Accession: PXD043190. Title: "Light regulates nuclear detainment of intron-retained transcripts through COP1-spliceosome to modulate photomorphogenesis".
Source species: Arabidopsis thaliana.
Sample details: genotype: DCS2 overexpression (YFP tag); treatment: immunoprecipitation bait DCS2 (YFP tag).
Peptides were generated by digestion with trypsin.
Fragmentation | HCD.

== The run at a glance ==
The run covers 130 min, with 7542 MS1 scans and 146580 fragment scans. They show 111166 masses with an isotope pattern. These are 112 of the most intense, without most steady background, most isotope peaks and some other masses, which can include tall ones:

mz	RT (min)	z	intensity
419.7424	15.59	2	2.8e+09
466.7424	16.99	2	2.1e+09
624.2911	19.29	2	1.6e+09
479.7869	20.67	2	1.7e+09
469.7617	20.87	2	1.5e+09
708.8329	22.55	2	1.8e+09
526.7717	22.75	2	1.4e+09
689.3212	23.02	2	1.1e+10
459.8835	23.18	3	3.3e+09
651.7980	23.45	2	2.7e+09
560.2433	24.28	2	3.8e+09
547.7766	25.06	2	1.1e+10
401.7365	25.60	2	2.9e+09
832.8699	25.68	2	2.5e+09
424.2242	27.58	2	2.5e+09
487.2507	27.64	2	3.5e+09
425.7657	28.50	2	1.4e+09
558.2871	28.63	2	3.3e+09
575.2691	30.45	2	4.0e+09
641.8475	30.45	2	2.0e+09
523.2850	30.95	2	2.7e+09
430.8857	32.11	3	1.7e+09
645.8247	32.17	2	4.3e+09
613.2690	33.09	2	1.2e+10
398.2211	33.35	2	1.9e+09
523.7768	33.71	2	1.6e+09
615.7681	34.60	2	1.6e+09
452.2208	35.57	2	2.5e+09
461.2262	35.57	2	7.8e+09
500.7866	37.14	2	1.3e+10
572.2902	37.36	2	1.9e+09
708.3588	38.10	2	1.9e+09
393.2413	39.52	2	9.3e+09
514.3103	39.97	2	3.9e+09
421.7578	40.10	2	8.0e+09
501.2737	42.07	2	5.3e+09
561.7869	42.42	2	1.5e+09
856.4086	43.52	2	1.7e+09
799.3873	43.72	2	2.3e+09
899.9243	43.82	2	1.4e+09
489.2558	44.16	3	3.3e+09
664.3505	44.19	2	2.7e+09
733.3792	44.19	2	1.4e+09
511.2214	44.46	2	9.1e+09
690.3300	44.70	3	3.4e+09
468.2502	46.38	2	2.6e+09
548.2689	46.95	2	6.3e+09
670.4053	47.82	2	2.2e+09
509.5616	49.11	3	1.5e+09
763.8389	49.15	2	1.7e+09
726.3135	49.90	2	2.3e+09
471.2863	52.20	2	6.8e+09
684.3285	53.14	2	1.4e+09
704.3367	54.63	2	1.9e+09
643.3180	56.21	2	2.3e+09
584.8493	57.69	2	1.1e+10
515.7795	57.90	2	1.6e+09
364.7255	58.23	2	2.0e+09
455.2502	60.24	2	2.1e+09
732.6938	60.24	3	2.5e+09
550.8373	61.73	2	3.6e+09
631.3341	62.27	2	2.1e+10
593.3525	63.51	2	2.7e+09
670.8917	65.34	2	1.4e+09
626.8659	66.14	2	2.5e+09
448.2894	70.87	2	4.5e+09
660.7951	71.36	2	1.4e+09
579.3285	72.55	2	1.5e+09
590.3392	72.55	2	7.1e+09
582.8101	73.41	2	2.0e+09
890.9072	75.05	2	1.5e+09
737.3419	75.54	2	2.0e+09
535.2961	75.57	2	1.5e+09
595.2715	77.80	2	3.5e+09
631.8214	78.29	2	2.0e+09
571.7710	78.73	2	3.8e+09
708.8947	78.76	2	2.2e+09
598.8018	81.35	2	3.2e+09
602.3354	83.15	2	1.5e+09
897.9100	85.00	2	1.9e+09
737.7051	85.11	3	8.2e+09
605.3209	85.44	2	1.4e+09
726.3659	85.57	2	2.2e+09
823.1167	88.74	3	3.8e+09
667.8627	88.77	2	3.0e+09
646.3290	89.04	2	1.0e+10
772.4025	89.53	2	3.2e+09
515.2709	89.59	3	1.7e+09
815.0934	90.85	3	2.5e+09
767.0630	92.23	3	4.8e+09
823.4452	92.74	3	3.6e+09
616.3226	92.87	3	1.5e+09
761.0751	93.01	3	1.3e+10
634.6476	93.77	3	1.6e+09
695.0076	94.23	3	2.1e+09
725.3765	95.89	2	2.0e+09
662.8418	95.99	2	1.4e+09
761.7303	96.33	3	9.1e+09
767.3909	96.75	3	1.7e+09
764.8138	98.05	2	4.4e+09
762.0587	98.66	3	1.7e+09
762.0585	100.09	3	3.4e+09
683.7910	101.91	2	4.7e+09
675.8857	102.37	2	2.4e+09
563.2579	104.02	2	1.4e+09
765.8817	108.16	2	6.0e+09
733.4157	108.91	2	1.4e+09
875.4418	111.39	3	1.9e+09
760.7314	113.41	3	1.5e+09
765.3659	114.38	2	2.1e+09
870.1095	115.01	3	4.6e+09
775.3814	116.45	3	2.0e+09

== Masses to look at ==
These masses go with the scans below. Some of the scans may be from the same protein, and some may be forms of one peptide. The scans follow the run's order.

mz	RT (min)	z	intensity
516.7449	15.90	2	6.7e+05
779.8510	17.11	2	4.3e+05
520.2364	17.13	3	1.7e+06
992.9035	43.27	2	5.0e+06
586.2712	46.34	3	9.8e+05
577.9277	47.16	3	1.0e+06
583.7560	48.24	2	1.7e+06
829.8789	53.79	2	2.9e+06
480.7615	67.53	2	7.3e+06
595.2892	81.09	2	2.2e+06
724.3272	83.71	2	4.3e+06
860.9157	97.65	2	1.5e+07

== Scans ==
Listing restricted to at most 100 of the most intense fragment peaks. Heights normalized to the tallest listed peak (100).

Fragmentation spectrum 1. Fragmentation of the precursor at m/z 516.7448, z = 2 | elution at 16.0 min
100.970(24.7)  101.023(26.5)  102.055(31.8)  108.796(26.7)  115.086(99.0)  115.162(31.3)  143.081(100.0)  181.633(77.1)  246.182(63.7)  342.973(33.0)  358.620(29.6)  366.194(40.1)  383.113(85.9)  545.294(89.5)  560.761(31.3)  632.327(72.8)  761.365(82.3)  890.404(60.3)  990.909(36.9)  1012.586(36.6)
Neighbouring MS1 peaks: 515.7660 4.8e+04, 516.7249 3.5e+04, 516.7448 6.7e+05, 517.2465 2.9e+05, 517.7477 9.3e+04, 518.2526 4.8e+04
Assigned peaks:
* 246.18 = y2
* 545.29 = y5
* 632.33 = y6
* 761.37 = y7
* 890.40 = y8
* 143.08 = b2
* 115.09 = a2
* 102.06 = E immonium
Peptide: AAEESPSDVK
How sure: 0.99
Source protein: Protein FATTY ACID EXPORT 3, chloroplastic (FAX3, Q9ZVH7)

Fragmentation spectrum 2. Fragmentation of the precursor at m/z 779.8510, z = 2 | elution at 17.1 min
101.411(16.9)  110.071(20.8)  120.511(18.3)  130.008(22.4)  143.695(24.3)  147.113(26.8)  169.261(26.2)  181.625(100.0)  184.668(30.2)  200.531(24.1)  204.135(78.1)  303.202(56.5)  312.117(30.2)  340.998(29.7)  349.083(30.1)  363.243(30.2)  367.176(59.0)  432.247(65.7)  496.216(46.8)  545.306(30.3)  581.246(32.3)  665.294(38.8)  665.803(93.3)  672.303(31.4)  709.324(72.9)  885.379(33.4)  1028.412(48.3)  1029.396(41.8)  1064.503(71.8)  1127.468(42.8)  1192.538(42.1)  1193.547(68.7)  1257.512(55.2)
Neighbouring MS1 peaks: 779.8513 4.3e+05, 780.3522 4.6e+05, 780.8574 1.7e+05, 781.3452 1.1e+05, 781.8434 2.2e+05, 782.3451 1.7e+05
Assigned peaks:
* 147.11 = y1
* 204.14 = y2
* 303.20 = y3
* 432.25 = y4
* 1192.54 = y12
* 665.29 = y13^2
* 367.18 = b4
* 496.22 = b5
* 1028.41 = b11
* 1127.47 = b12
* 110.07 = H immonium
Peptide: AASHEDSGESGVEVGK
How sure: 0.99
Source protein: Protein FATTY ACID EXPORT 3, chloroplastic (FAX3, Q9ZVH7)

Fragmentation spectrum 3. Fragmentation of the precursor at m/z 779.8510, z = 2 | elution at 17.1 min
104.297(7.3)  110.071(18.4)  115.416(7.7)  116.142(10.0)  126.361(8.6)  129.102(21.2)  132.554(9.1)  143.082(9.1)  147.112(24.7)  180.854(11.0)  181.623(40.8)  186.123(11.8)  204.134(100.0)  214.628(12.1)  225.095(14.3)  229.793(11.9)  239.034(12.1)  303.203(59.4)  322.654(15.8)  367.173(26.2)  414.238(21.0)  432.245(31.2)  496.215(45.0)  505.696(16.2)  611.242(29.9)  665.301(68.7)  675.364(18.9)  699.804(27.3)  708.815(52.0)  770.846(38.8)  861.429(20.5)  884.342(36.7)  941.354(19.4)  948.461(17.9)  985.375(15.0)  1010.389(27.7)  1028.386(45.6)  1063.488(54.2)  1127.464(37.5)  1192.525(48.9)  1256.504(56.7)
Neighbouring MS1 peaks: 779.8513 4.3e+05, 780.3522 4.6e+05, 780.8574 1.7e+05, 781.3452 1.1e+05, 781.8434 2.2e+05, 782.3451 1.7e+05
Same precursor as scan 2 and at about the same time. Shared peaks include that scan's b5, b12, y1, y2, y3, y4, y12 and y13^2.
Assigned peaks:
* 147.11 = y1
* 204.13 = y2
* 303.20 = y3
* 432.25 = y4
* 675.36 = y7
* 861.43 = y9
* 948.46 = y10
* 1063.49 = y11
* 1192.53 = y12
* 665.30 = y13^2
* 708.82 = y14^2
* 143.08 = b2
* 367.17 = b4
* 496.22 = b5
* 611.24 = b6
* 884.34 = b9
* 1028.39 = b11
* 1127.46 = b12
* 1256.50 = b13
* 129.10 = y1-H2O
* 186.12 = y2-H2O
* 414.24 = y4-H2O
* 699.80 = y14-H2O^2
* 1010.39 = b11-H2O
* 505.70 = b11-H2O^2
* 770.85 = precursor-H2O^2
* 110.07 = H immonium
Peptide: AASHEDSGESGVEVGK
How sure: 0.99
Source protein: Protein FATTY ACID EXPORT 3, chloroplastic (FAX3, Q9ZVH7)

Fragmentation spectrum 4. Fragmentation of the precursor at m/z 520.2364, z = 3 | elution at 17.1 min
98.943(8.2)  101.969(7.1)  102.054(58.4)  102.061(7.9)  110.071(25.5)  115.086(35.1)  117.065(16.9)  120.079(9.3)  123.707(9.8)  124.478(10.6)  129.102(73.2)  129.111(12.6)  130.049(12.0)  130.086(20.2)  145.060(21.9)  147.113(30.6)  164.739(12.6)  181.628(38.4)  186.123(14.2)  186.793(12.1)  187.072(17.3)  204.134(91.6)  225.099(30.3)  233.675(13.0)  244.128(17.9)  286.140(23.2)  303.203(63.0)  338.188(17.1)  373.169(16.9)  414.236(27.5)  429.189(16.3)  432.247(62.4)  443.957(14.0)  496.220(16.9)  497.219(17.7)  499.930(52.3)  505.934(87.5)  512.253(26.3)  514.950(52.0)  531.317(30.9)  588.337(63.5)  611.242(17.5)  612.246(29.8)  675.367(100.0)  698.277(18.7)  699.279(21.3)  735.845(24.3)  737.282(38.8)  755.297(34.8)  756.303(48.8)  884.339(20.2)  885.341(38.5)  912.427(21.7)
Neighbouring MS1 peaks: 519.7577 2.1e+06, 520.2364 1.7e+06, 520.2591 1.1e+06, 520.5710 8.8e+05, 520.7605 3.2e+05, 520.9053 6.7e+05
The same neutral mass as scan 2, at another charge and at about the same time. Recurring here: scan 2's b5, y1, y2, y3 and y4.
Assigned peaks:
* 147.11 = y1
* 204.13 = y2
* 303.20 = y3
* 432.25 = y4
* 531.32 = y5
* 588.34 = y6
* 675.37 = y7
* 338.19 = y7^2
* 496.22 = b5
* 611.24 = b6
* 698.28 = b7
* 755.30 = b8
* 884.34 = b9
* 129.10 = y1-H2O
* 130.09 = y1-NH3
* 186.12 = y2-H2O
* 414.24 = y4-H2O
* 737.28 = b8-H2O
* 115.09 = a2
* 117.07 = internal SG-CO
* 145.06 = internal SG
* 187.07 = internal GE
* 225.10 = internal SH
* 244.13 = internal SGV
* 286.14 = internal GVE
* 102.05 = E immonium
* 110.07 = H immonium
Peptide: AASHEDSGESGVEVGK
How sure: 0.99
Source protein: Protein FATTY ACID EXPORT 3, chloroplastic (FAX3, Q9ZVH7)

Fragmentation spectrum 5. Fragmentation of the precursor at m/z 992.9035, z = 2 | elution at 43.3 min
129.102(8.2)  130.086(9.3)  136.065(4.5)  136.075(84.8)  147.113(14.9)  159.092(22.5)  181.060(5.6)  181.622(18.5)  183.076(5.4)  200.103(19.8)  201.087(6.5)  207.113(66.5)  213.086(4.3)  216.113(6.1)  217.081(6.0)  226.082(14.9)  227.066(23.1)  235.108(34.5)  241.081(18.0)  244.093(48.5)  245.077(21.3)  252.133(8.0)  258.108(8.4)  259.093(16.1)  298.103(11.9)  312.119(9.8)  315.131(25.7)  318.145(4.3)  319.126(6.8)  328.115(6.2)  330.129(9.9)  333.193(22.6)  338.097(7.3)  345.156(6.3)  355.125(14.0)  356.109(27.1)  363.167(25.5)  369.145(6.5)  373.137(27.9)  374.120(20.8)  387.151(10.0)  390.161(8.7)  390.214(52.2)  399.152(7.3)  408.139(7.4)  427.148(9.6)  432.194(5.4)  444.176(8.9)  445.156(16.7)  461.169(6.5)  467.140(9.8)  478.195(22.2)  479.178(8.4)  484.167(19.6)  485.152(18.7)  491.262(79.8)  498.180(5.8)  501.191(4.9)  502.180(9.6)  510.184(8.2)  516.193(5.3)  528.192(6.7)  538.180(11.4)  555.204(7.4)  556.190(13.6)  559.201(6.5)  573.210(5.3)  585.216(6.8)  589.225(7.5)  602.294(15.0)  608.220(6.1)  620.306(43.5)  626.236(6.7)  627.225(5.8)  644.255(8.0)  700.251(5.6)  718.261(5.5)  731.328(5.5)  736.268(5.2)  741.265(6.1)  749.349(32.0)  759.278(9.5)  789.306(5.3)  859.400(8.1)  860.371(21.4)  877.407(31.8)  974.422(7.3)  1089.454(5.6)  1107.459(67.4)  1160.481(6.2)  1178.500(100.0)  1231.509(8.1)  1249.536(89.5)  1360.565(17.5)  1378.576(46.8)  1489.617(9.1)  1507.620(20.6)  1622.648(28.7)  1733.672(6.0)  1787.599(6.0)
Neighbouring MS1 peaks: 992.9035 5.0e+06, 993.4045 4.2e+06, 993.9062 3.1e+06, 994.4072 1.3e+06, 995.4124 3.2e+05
Assigned peaks:
* 147.11 = y1
* 333.19 = y2
* 390.21 = y3
* 491.26 = y4
* 620.31 = y5
* 749.35 = y6
* 877.41 = y7
* 1107.46 = y9
* 1178.50 = y10
* 1249.54 = y11
* 1378.58 = y12
* 1507.62 = y13
* 1622.65 = y14
* 235.11 = b2
* 363.17 = b3
* 478.20 = b4
* 129.10 = y1-H2O
* 130.09 = y1-NH3
* 602.29 = y5-H2O
* 859.40 = y7-H2O
* 860.37 = y7-NH3
* 974.42 = y8-H2O
* 1089.45 = y9-H2O
* 1160.48 = y10-H2O
* 1360.57 = y12-H2O
* 1489.62 = y13-H2O
* 1733.67 = y15-NH3
* 345.16 = b3-H2O
* 461.17 = b4-NH3
* 589.23 = b5-H2O
* 789.31 = b7-H2O
* 207.11 = a2
* 183.08 = internal EA-H2O
* 200.10 = internal AQ
* 201.09 = internal EA
* 217.08 = internal DE-CO
* 227.07 = internal DE-H2O
* 241.08 = internal EE-H2O
* 244.09 = internal QD
* 245.08 = internal DE
* 258.11 = internal QE
* 259.09 = internal EE
* 312.12 = internal EEA-H2O
* 315.13 = internal AQD
* 330.13 = internal EEA
* 355.13 = internal QDE-H2O
* 356.11 = internal DEE-H2O
* 373.14 = internal QDE
* 374.12 = internal DEE
* 387.15 = internal QEE
* 444.18 = internal AQDE
* 445.16 = internal DEEA
* 502.18 = internal QDEE
* 136.08 = Y immonium
* 159.09 = W immonium
Peptide: YAQDEEAADDQEETGWK
How sure: 0.99
Source protein: Transmembrane 9 superfamily member 3 (TMN3, Q9ZPS7) (or a close relative)

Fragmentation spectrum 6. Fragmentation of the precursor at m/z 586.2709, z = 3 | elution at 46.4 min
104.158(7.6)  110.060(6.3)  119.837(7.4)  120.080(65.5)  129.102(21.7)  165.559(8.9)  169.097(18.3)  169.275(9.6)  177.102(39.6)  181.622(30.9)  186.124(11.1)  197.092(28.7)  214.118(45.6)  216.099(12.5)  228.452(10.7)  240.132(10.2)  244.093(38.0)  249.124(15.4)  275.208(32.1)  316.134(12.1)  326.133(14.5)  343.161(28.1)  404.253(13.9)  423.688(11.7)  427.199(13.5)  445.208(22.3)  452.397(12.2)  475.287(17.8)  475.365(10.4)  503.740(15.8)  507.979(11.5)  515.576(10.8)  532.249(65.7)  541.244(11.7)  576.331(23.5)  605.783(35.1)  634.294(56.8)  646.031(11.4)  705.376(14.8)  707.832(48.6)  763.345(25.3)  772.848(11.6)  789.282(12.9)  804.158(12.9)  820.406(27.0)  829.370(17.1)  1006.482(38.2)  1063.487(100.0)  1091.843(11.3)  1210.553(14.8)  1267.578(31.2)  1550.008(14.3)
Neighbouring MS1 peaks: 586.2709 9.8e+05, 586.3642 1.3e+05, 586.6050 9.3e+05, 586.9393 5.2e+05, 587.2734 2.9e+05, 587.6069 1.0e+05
Assigned peaks:
* 275.21 = y2
* 404.25 = y3
* 475.29 = y4
* 576.33 = y5
* 705.38 = y6
* 820.41 = y7
* 1006.48 = y9
* 503.74 = y9^2
* 1063.49 = y10
* 532.25 = y10^2
* 1210.55 = y11
* 605.78 = y11^2
* 1267.58 = y12
* 634.29 = y12^2
* 707.83 = y13^2
* 829.37 = y15^2
* 214.12 = b2
* 343.16 = b3
* 129.10 = y1-H2O
* 763.35 = y14-H2O^2
* 197.09 = b2-NH3
* 326.13 = b3-NH3
* 186.12 = a2
* 216.10 = internal NE-CO
* 244.09 = internal NE
* 120.08 = F immonium
Peptide: VNEFGFGGEDETAEKK
How sure: 0.99
Source protein: Transmembrane CLPTM1 family protein (At5g23575, A0A5S9Y6K4)

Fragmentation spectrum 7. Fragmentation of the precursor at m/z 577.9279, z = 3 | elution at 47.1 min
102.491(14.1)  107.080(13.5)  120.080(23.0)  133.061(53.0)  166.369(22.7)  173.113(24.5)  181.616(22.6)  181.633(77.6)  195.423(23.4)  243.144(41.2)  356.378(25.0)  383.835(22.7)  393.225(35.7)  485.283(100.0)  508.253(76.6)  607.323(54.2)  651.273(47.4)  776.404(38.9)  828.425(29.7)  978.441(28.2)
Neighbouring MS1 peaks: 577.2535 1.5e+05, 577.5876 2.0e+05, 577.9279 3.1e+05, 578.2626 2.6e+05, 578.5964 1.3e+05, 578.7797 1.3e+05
Assigned peaks:
* 393.23 = y3
* 508.25 = y4
* 607.32 = y5
* 651.27 = b5
* 978.44 = b9
* 120.08 = F immonium
Peptide: TYRDDVGGNM[+15.9949]VDAFR
How sure: 0.90
Source protein: AP-2 complex subunit mu (AP2M, O23140)

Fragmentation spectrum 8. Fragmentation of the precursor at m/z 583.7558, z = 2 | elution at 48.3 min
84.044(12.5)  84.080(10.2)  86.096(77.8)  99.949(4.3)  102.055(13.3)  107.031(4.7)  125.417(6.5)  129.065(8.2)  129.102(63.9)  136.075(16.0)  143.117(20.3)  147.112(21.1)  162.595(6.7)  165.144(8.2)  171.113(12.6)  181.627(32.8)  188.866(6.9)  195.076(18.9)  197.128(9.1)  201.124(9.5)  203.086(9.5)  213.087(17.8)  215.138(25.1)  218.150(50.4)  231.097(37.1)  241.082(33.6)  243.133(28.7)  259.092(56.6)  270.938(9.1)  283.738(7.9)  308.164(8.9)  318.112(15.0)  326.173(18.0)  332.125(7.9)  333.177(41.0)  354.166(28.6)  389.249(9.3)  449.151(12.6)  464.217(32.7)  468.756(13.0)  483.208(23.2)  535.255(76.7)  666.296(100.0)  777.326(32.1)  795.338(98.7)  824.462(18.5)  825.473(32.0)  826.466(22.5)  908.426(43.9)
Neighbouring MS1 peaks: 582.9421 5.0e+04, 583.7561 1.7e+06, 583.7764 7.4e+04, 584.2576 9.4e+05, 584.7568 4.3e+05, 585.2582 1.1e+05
Assigned peaks:
* 147.11 = y1
* 218.15 = y2
* 333.18 = y3
* 464.22 = y4
* 535.26 = y5
* 666.30 = y6
* 795.34 = y7
* 908.43 = y8
* 259.09 = b2
* 129.10 = y1-H2O
* 201.12 = y2-NH3
* 777.33 = y7-H2O
* 241.08 = b2-H2O
* 354.17 = b3-H2O
* 483.21 = b4-H2O
* 102.06 = a1
* 231.10 = a2
* 203.09 = internal MA
* 215.14 = internal EI-CO
* 243.13 = internal EI
* 318.11 = internal AMD
* 332.13 = internal EMA
* 449.15 = internal MAMD
* 84.04 = E-H2O immonium
* 84.08 = K-NH3 immonium
* 86.10 = L/I immonium
Peptide: EEIEMAMDAK
How sure: 0.99
Source protein: Embryogenesis-like protein (EML, Q9M9H3)

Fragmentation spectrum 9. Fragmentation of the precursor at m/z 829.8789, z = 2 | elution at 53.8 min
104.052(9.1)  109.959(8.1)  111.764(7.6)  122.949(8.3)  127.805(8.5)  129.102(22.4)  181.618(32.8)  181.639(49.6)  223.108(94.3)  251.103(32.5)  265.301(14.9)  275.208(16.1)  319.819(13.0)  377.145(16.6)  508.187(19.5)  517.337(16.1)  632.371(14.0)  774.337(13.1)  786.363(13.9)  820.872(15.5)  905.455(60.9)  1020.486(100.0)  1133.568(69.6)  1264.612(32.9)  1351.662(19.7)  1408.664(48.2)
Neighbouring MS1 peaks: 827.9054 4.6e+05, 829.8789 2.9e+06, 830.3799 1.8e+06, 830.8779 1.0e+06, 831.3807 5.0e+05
Assigned peaks:
* 275.21 = y2
* 517.34 = y4
* 632.37 = y5
* 905.46 = y8
* 1020.49 = y9
* 1133.57 = y10
* 1264.61 = y11
* 1408.66 = y13
* 786.36 = y14^2
* 251.10 = b2
* 129.10 = y1-H2O
* 377.15 = b4-H2O
* 508.19 = b5-H2O
* 223.11 = a2
* 820.87 = precursor-H2O^2
* 104.05 = M immonium
Peptide: SYGSMLDGESDELKK
How sure: 0.99
Source protein: Transmembrane CLPTM1 family protein (At5g23575, A0A5S9Y6K4)

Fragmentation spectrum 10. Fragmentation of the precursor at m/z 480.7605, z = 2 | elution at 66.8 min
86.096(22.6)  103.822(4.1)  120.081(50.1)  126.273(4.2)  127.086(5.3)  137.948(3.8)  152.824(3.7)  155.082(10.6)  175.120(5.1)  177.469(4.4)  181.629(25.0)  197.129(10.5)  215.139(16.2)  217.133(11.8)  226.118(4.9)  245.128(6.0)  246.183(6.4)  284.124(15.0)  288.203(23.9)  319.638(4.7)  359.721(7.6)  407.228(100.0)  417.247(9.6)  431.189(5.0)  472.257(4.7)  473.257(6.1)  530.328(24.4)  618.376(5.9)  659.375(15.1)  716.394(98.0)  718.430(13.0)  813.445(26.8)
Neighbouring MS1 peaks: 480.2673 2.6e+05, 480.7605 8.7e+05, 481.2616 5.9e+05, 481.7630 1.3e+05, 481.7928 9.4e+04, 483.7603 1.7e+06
Assigned peaks:
* 175.12 = y1
* 288.20 = y2
* 417.25 = y3
* 530.33 = y4
* 659.38 = y5
* 716.39 = y6
* 813.45 = y7
* 407.23 = y7^2
* 245.13 = b2
* 431.19 = b4
* 217.13 = a2
* 127.09 = internal PG-CO
* 155.08 = internal PG
* 284.12 = internal PGE
* 86.10 = L/I immonium
* 120.08 = F immonium
Peptide: FPGEIELR
How sure: 0.99
Source protein: SelT-like protein (At3g47300, Q9STZ2)

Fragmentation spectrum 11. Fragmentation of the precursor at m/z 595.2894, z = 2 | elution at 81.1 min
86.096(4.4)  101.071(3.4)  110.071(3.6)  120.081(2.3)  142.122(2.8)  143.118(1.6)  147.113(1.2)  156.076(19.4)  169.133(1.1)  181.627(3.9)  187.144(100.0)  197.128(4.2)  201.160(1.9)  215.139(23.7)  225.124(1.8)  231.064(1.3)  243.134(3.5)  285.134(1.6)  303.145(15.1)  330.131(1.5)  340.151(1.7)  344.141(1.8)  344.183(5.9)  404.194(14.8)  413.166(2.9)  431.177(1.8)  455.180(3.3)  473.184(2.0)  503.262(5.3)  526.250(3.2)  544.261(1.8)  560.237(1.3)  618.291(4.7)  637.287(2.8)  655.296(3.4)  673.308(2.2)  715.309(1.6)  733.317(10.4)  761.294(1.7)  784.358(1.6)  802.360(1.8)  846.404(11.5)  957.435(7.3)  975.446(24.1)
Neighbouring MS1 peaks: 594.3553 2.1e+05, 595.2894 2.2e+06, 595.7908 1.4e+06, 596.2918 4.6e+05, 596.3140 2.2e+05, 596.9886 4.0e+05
Assigned peaks:
* 156.08 = y1
* 303.15 = y2
* 404.19 = y3
* 503.26 = y4
* 618.29 = y5
* 733.32 = y6
* 846.40 = y7
* 975.45 = y8
* 215.14 = b2
* 344.18 = b3
* 285.13 = y2-H2O
* 715.31 = y6-H2O
* 957.44 = y8-H2O
* 197.13 = b2-H2O
* 187.14 = a2
* 225.12 = internal IE-H2O
* 231.06 = internal DD
* 243.13 = internal IE
* 330.13 = internal DDV
* 431.18 = internal DDVT
* 86.10 = L/I immonium
* 110.07 = H immonium
* 120.08 = F immonium
Peptide: TIELDDVTFH
How sure: 0.99
Source protein: AP-2 complex subunit mu (AP2M, O23140)

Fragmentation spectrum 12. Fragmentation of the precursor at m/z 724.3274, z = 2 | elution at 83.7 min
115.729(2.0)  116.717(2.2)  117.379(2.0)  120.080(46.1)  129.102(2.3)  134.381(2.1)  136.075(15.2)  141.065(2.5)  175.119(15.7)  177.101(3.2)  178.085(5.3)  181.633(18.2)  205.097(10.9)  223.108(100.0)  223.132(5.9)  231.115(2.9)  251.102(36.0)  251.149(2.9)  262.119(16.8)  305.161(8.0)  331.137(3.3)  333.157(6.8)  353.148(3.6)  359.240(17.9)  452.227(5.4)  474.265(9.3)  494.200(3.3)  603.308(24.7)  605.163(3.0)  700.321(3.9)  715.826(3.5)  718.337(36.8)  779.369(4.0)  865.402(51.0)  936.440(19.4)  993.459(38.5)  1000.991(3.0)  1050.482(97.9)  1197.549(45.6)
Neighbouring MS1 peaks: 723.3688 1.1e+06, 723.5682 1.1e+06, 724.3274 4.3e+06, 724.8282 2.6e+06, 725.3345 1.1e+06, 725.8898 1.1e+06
Assigned peaks:
* 175.12 = y1
* 359.24 = y3
* 474.27 = y4
* 603.31 = y5
* 718.34 = y6
* 865.40 = y7
* 936.44 = y8
* 993.46 = y9
* 1050.48 = y10
* 1197.55 = y11
* 251.10 = b2
* 700.32 = y6-H2O
* 494.20 = b5-H2O
* 223.11 = a2
* 177.10 = internal FG-CO
* 205.10 = internal FG
* 262.12 = internal FGG
* 333.16 = internal FGGA
* 120.08 = F immonium
* 136.08 = Y immonium
Peptide: SYFGGAFDEDAIR
How sure: 0.99
Source protein: AP-2 complex subunit mu (AP2M, O23140)

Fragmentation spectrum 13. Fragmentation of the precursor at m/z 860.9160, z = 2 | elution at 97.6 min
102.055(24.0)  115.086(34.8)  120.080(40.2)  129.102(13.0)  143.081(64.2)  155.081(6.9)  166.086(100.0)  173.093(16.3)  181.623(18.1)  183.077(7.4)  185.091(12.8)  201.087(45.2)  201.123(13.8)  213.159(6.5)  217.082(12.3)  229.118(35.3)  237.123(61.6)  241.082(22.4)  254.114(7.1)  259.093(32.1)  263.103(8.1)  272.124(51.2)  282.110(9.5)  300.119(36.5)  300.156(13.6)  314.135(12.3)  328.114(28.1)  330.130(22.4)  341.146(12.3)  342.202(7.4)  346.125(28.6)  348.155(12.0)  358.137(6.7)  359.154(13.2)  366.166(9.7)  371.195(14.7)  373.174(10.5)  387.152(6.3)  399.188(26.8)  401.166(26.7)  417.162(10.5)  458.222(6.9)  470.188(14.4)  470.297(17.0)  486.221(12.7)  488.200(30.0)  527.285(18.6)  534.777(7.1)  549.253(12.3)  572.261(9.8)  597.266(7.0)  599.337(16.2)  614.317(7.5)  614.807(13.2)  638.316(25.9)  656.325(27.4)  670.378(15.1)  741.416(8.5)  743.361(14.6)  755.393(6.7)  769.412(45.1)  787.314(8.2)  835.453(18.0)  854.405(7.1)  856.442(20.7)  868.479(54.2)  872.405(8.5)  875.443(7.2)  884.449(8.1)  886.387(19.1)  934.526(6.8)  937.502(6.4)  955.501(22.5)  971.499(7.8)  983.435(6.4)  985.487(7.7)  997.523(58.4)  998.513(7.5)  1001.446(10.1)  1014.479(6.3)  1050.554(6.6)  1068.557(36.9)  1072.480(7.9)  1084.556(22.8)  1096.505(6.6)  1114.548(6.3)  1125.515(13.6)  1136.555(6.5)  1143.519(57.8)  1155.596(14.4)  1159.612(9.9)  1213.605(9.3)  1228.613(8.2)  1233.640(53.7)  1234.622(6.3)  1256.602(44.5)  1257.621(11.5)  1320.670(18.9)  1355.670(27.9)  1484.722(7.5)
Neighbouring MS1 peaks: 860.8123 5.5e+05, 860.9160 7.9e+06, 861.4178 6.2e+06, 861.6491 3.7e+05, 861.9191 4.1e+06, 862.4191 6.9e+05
Against scan 1, this peptide measures about 688.34 Da heavier. Recurring here: that scan's b2. Shifted by that mass: scan 1's y2 to 934.53 (y8 here), y5 to 1233.64 (y11 here), y6 to 1320.67 (y12 here).
Assigned peaks:
* 166.09 = y1
* 237.12 = y2
* 366.17 = y3
* 835.45 = y7
* 934.53 = y8
* 1233.64 = y11
* 1320.67 = y12
* 143.08 = b2
* 272.12 = b3
* 401.17 = b4
* 488.20 = b5
* 787.31 = b8
* 886.39 = b9
* 1014.48 = b10
* 1143.52 = b11
* 572.26 = b11^2
* 1256.60 = b12
* 1355.67 = b13
* 1484.72 = b14
* 348.16 = y3-H2O
* 254.11 = b3-H2O
* 470.19 = b5-H2O
* 1125.52 = b11-H2O
* 115.09 = a2
* 373.17 = a4
* 1228.61 = a12
* 282.11 = internal PSD-H2O
* 300.12 = internal PSD
* 300.16 = internal VEA
* 314.14 = internal ESP
* 328.11 = internal EES-H2O
* 330.13 = internal AEE
* 342.20 = internal EIV
* 346.13 = internal EES
* 387.15 = internal SPSD
* 399.19 = internal PSDV
* 417.16 = internal AEES
* 470.30 = internal VKEI
* 527.29 = internal PSDVK
* 656.33 = internal PSDVKE
* 102.06 = E immonium
* 120.08 = F immonium
Peptide: AAEESPSDVKEIVEAF
How sure: 0.99
Source protein: Protein FATTY ACID EXPORT 3, chloroplastic (FAX3, Q9ZVH7)

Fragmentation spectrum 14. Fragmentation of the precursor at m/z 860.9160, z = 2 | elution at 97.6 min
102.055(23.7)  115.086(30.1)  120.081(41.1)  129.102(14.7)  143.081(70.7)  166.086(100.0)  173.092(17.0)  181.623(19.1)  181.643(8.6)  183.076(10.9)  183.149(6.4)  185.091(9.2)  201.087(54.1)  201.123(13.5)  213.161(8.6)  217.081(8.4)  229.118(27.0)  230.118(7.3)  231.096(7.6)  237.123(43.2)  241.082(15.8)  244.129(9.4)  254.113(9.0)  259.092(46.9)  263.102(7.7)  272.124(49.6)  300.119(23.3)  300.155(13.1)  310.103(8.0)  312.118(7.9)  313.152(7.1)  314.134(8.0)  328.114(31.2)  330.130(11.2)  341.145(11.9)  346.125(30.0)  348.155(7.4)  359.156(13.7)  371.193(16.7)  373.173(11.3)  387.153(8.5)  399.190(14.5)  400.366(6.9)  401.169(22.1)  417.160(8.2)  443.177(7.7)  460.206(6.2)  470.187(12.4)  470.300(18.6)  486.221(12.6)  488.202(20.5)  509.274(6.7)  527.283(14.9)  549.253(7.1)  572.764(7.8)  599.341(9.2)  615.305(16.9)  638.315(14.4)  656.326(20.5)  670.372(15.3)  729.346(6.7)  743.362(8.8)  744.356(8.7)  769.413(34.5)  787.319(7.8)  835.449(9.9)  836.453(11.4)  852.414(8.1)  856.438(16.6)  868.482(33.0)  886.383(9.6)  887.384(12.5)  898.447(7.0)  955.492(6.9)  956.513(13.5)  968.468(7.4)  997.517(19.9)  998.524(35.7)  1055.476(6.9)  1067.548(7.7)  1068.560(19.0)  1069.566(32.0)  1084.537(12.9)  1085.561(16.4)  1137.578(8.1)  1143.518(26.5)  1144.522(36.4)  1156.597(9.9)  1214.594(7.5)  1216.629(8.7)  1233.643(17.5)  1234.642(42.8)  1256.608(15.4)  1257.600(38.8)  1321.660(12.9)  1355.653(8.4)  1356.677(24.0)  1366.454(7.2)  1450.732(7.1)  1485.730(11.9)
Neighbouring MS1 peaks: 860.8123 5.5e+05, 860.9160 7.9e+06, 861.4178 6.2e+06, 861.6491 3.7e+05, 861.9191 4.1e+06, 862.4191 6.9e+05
Same precursor as scan 13 and at about the same time. Shared peaks include that scan's b9, b11, b12, b13, y1, y2, y7 and y11.
Assigned peaks:
* 166.09 = y1
* 237.12 = y2
* 835.45 = y7
* 1233.64 = y11
* 143.08 = b2
* 272.12 = b3
* 401.17 = b4
* 488.20 = b5
* 787.32 = b8
* 886.38 = b9
* 1143.52 = b11
* 1256.61 = b12
* 1355.65 = b13
* 348.16 = y3-H2O
* 1216.63 = y11-NH3
* 254.11 = b3-H2O
* 470.19 = b5-H2O
* 115.09 = a2
* 244.13 = a3
* 373.17 = a4
* 460.21 = a5
* 852.41 = precursor-NH3^2
* 300.12 = internal PSD
* 300.16 = internal VEA
* 312.12 = internal AEE-H2O
* 314.13 = internal ESP
* 328.11 = internal EES-H2O
* 330.13 = internal AEE
* 346.13 = internal EES
* 387.15 = internal SPSD
* 399.19 = internal PSDV
* 417.16 = internal AEES
* 443.18 = internal EESP
* 470.30 = internal VKEI
* 527.28 = internal PSDVK
* 656.33 = internal PSDVKE
* 102.06 = E immonium
* 120.08 = F immonium
* 1144.52 = b11 13C
Peptide: AAEESPSDVKEIVEAF
How sure: 0.99
Source protein: Protein FATTY ACID EXPORT 3, chloroplastic (FAX3, Q9ZVH7)

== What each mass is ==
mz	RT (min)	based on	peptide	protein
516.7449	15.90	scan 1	AAEESPSDVK	FAX3
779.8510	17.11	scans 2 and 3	AASHEDSGESGVEVGK	FAX3
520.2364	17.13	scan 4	AASHEDSGESGVEVGK	FAX3
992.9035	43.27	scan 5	YAQDEEAADDQEETGWK	TMN3 (or a close relative)
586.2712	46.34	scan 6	VNEFGFGGEDETAEKK	Transmembrane CLPTM1 family protein (A0A5S9Y6K4)
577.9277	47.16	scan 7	TYRDDVGGNM[+15.9949]VDAFR	AP2M
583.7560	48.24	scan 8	EEIEMAMDAK	EML
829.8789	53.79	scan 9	SYGSMLDGESDELKK	Transmembrane CLPTM1 family protein (A0A5S9Y6K4)
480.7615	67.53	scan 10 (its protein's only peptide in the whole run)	FPGEIELR	At3g47300 (rests on one peptide)
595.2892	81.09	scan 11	TIELDDVTFH	AP2M
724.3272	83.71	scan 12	SYFGGAFDEDAIR	AP2M
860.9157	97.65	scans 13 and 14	AAEESPSDVKEIVEAF	FAX3

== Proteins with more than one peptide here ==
- Scans 1, 2, 3, 4, 13 and 14: 3 peptides of Protein FATTY ACID EXPORT 3, chloroplastic (FAX3, Q9ZVH7). These scans cover residues 75-90 and 175-190 of its 335 residues.
- Scans 6 and 9: 2 peptides of Transmembrane CLPTM1 family protein (At5g23575, A0A5S9Y6K4). These scans cover residues 307-321 and 565-580 of its 593 residues.
- Scans 7, 11 and 12: 3 peptides of AP-2 complex subunit mu (AP2M, O23140). These scans cover residues 22-36, 94-106 and 245-254 of its 438 residues.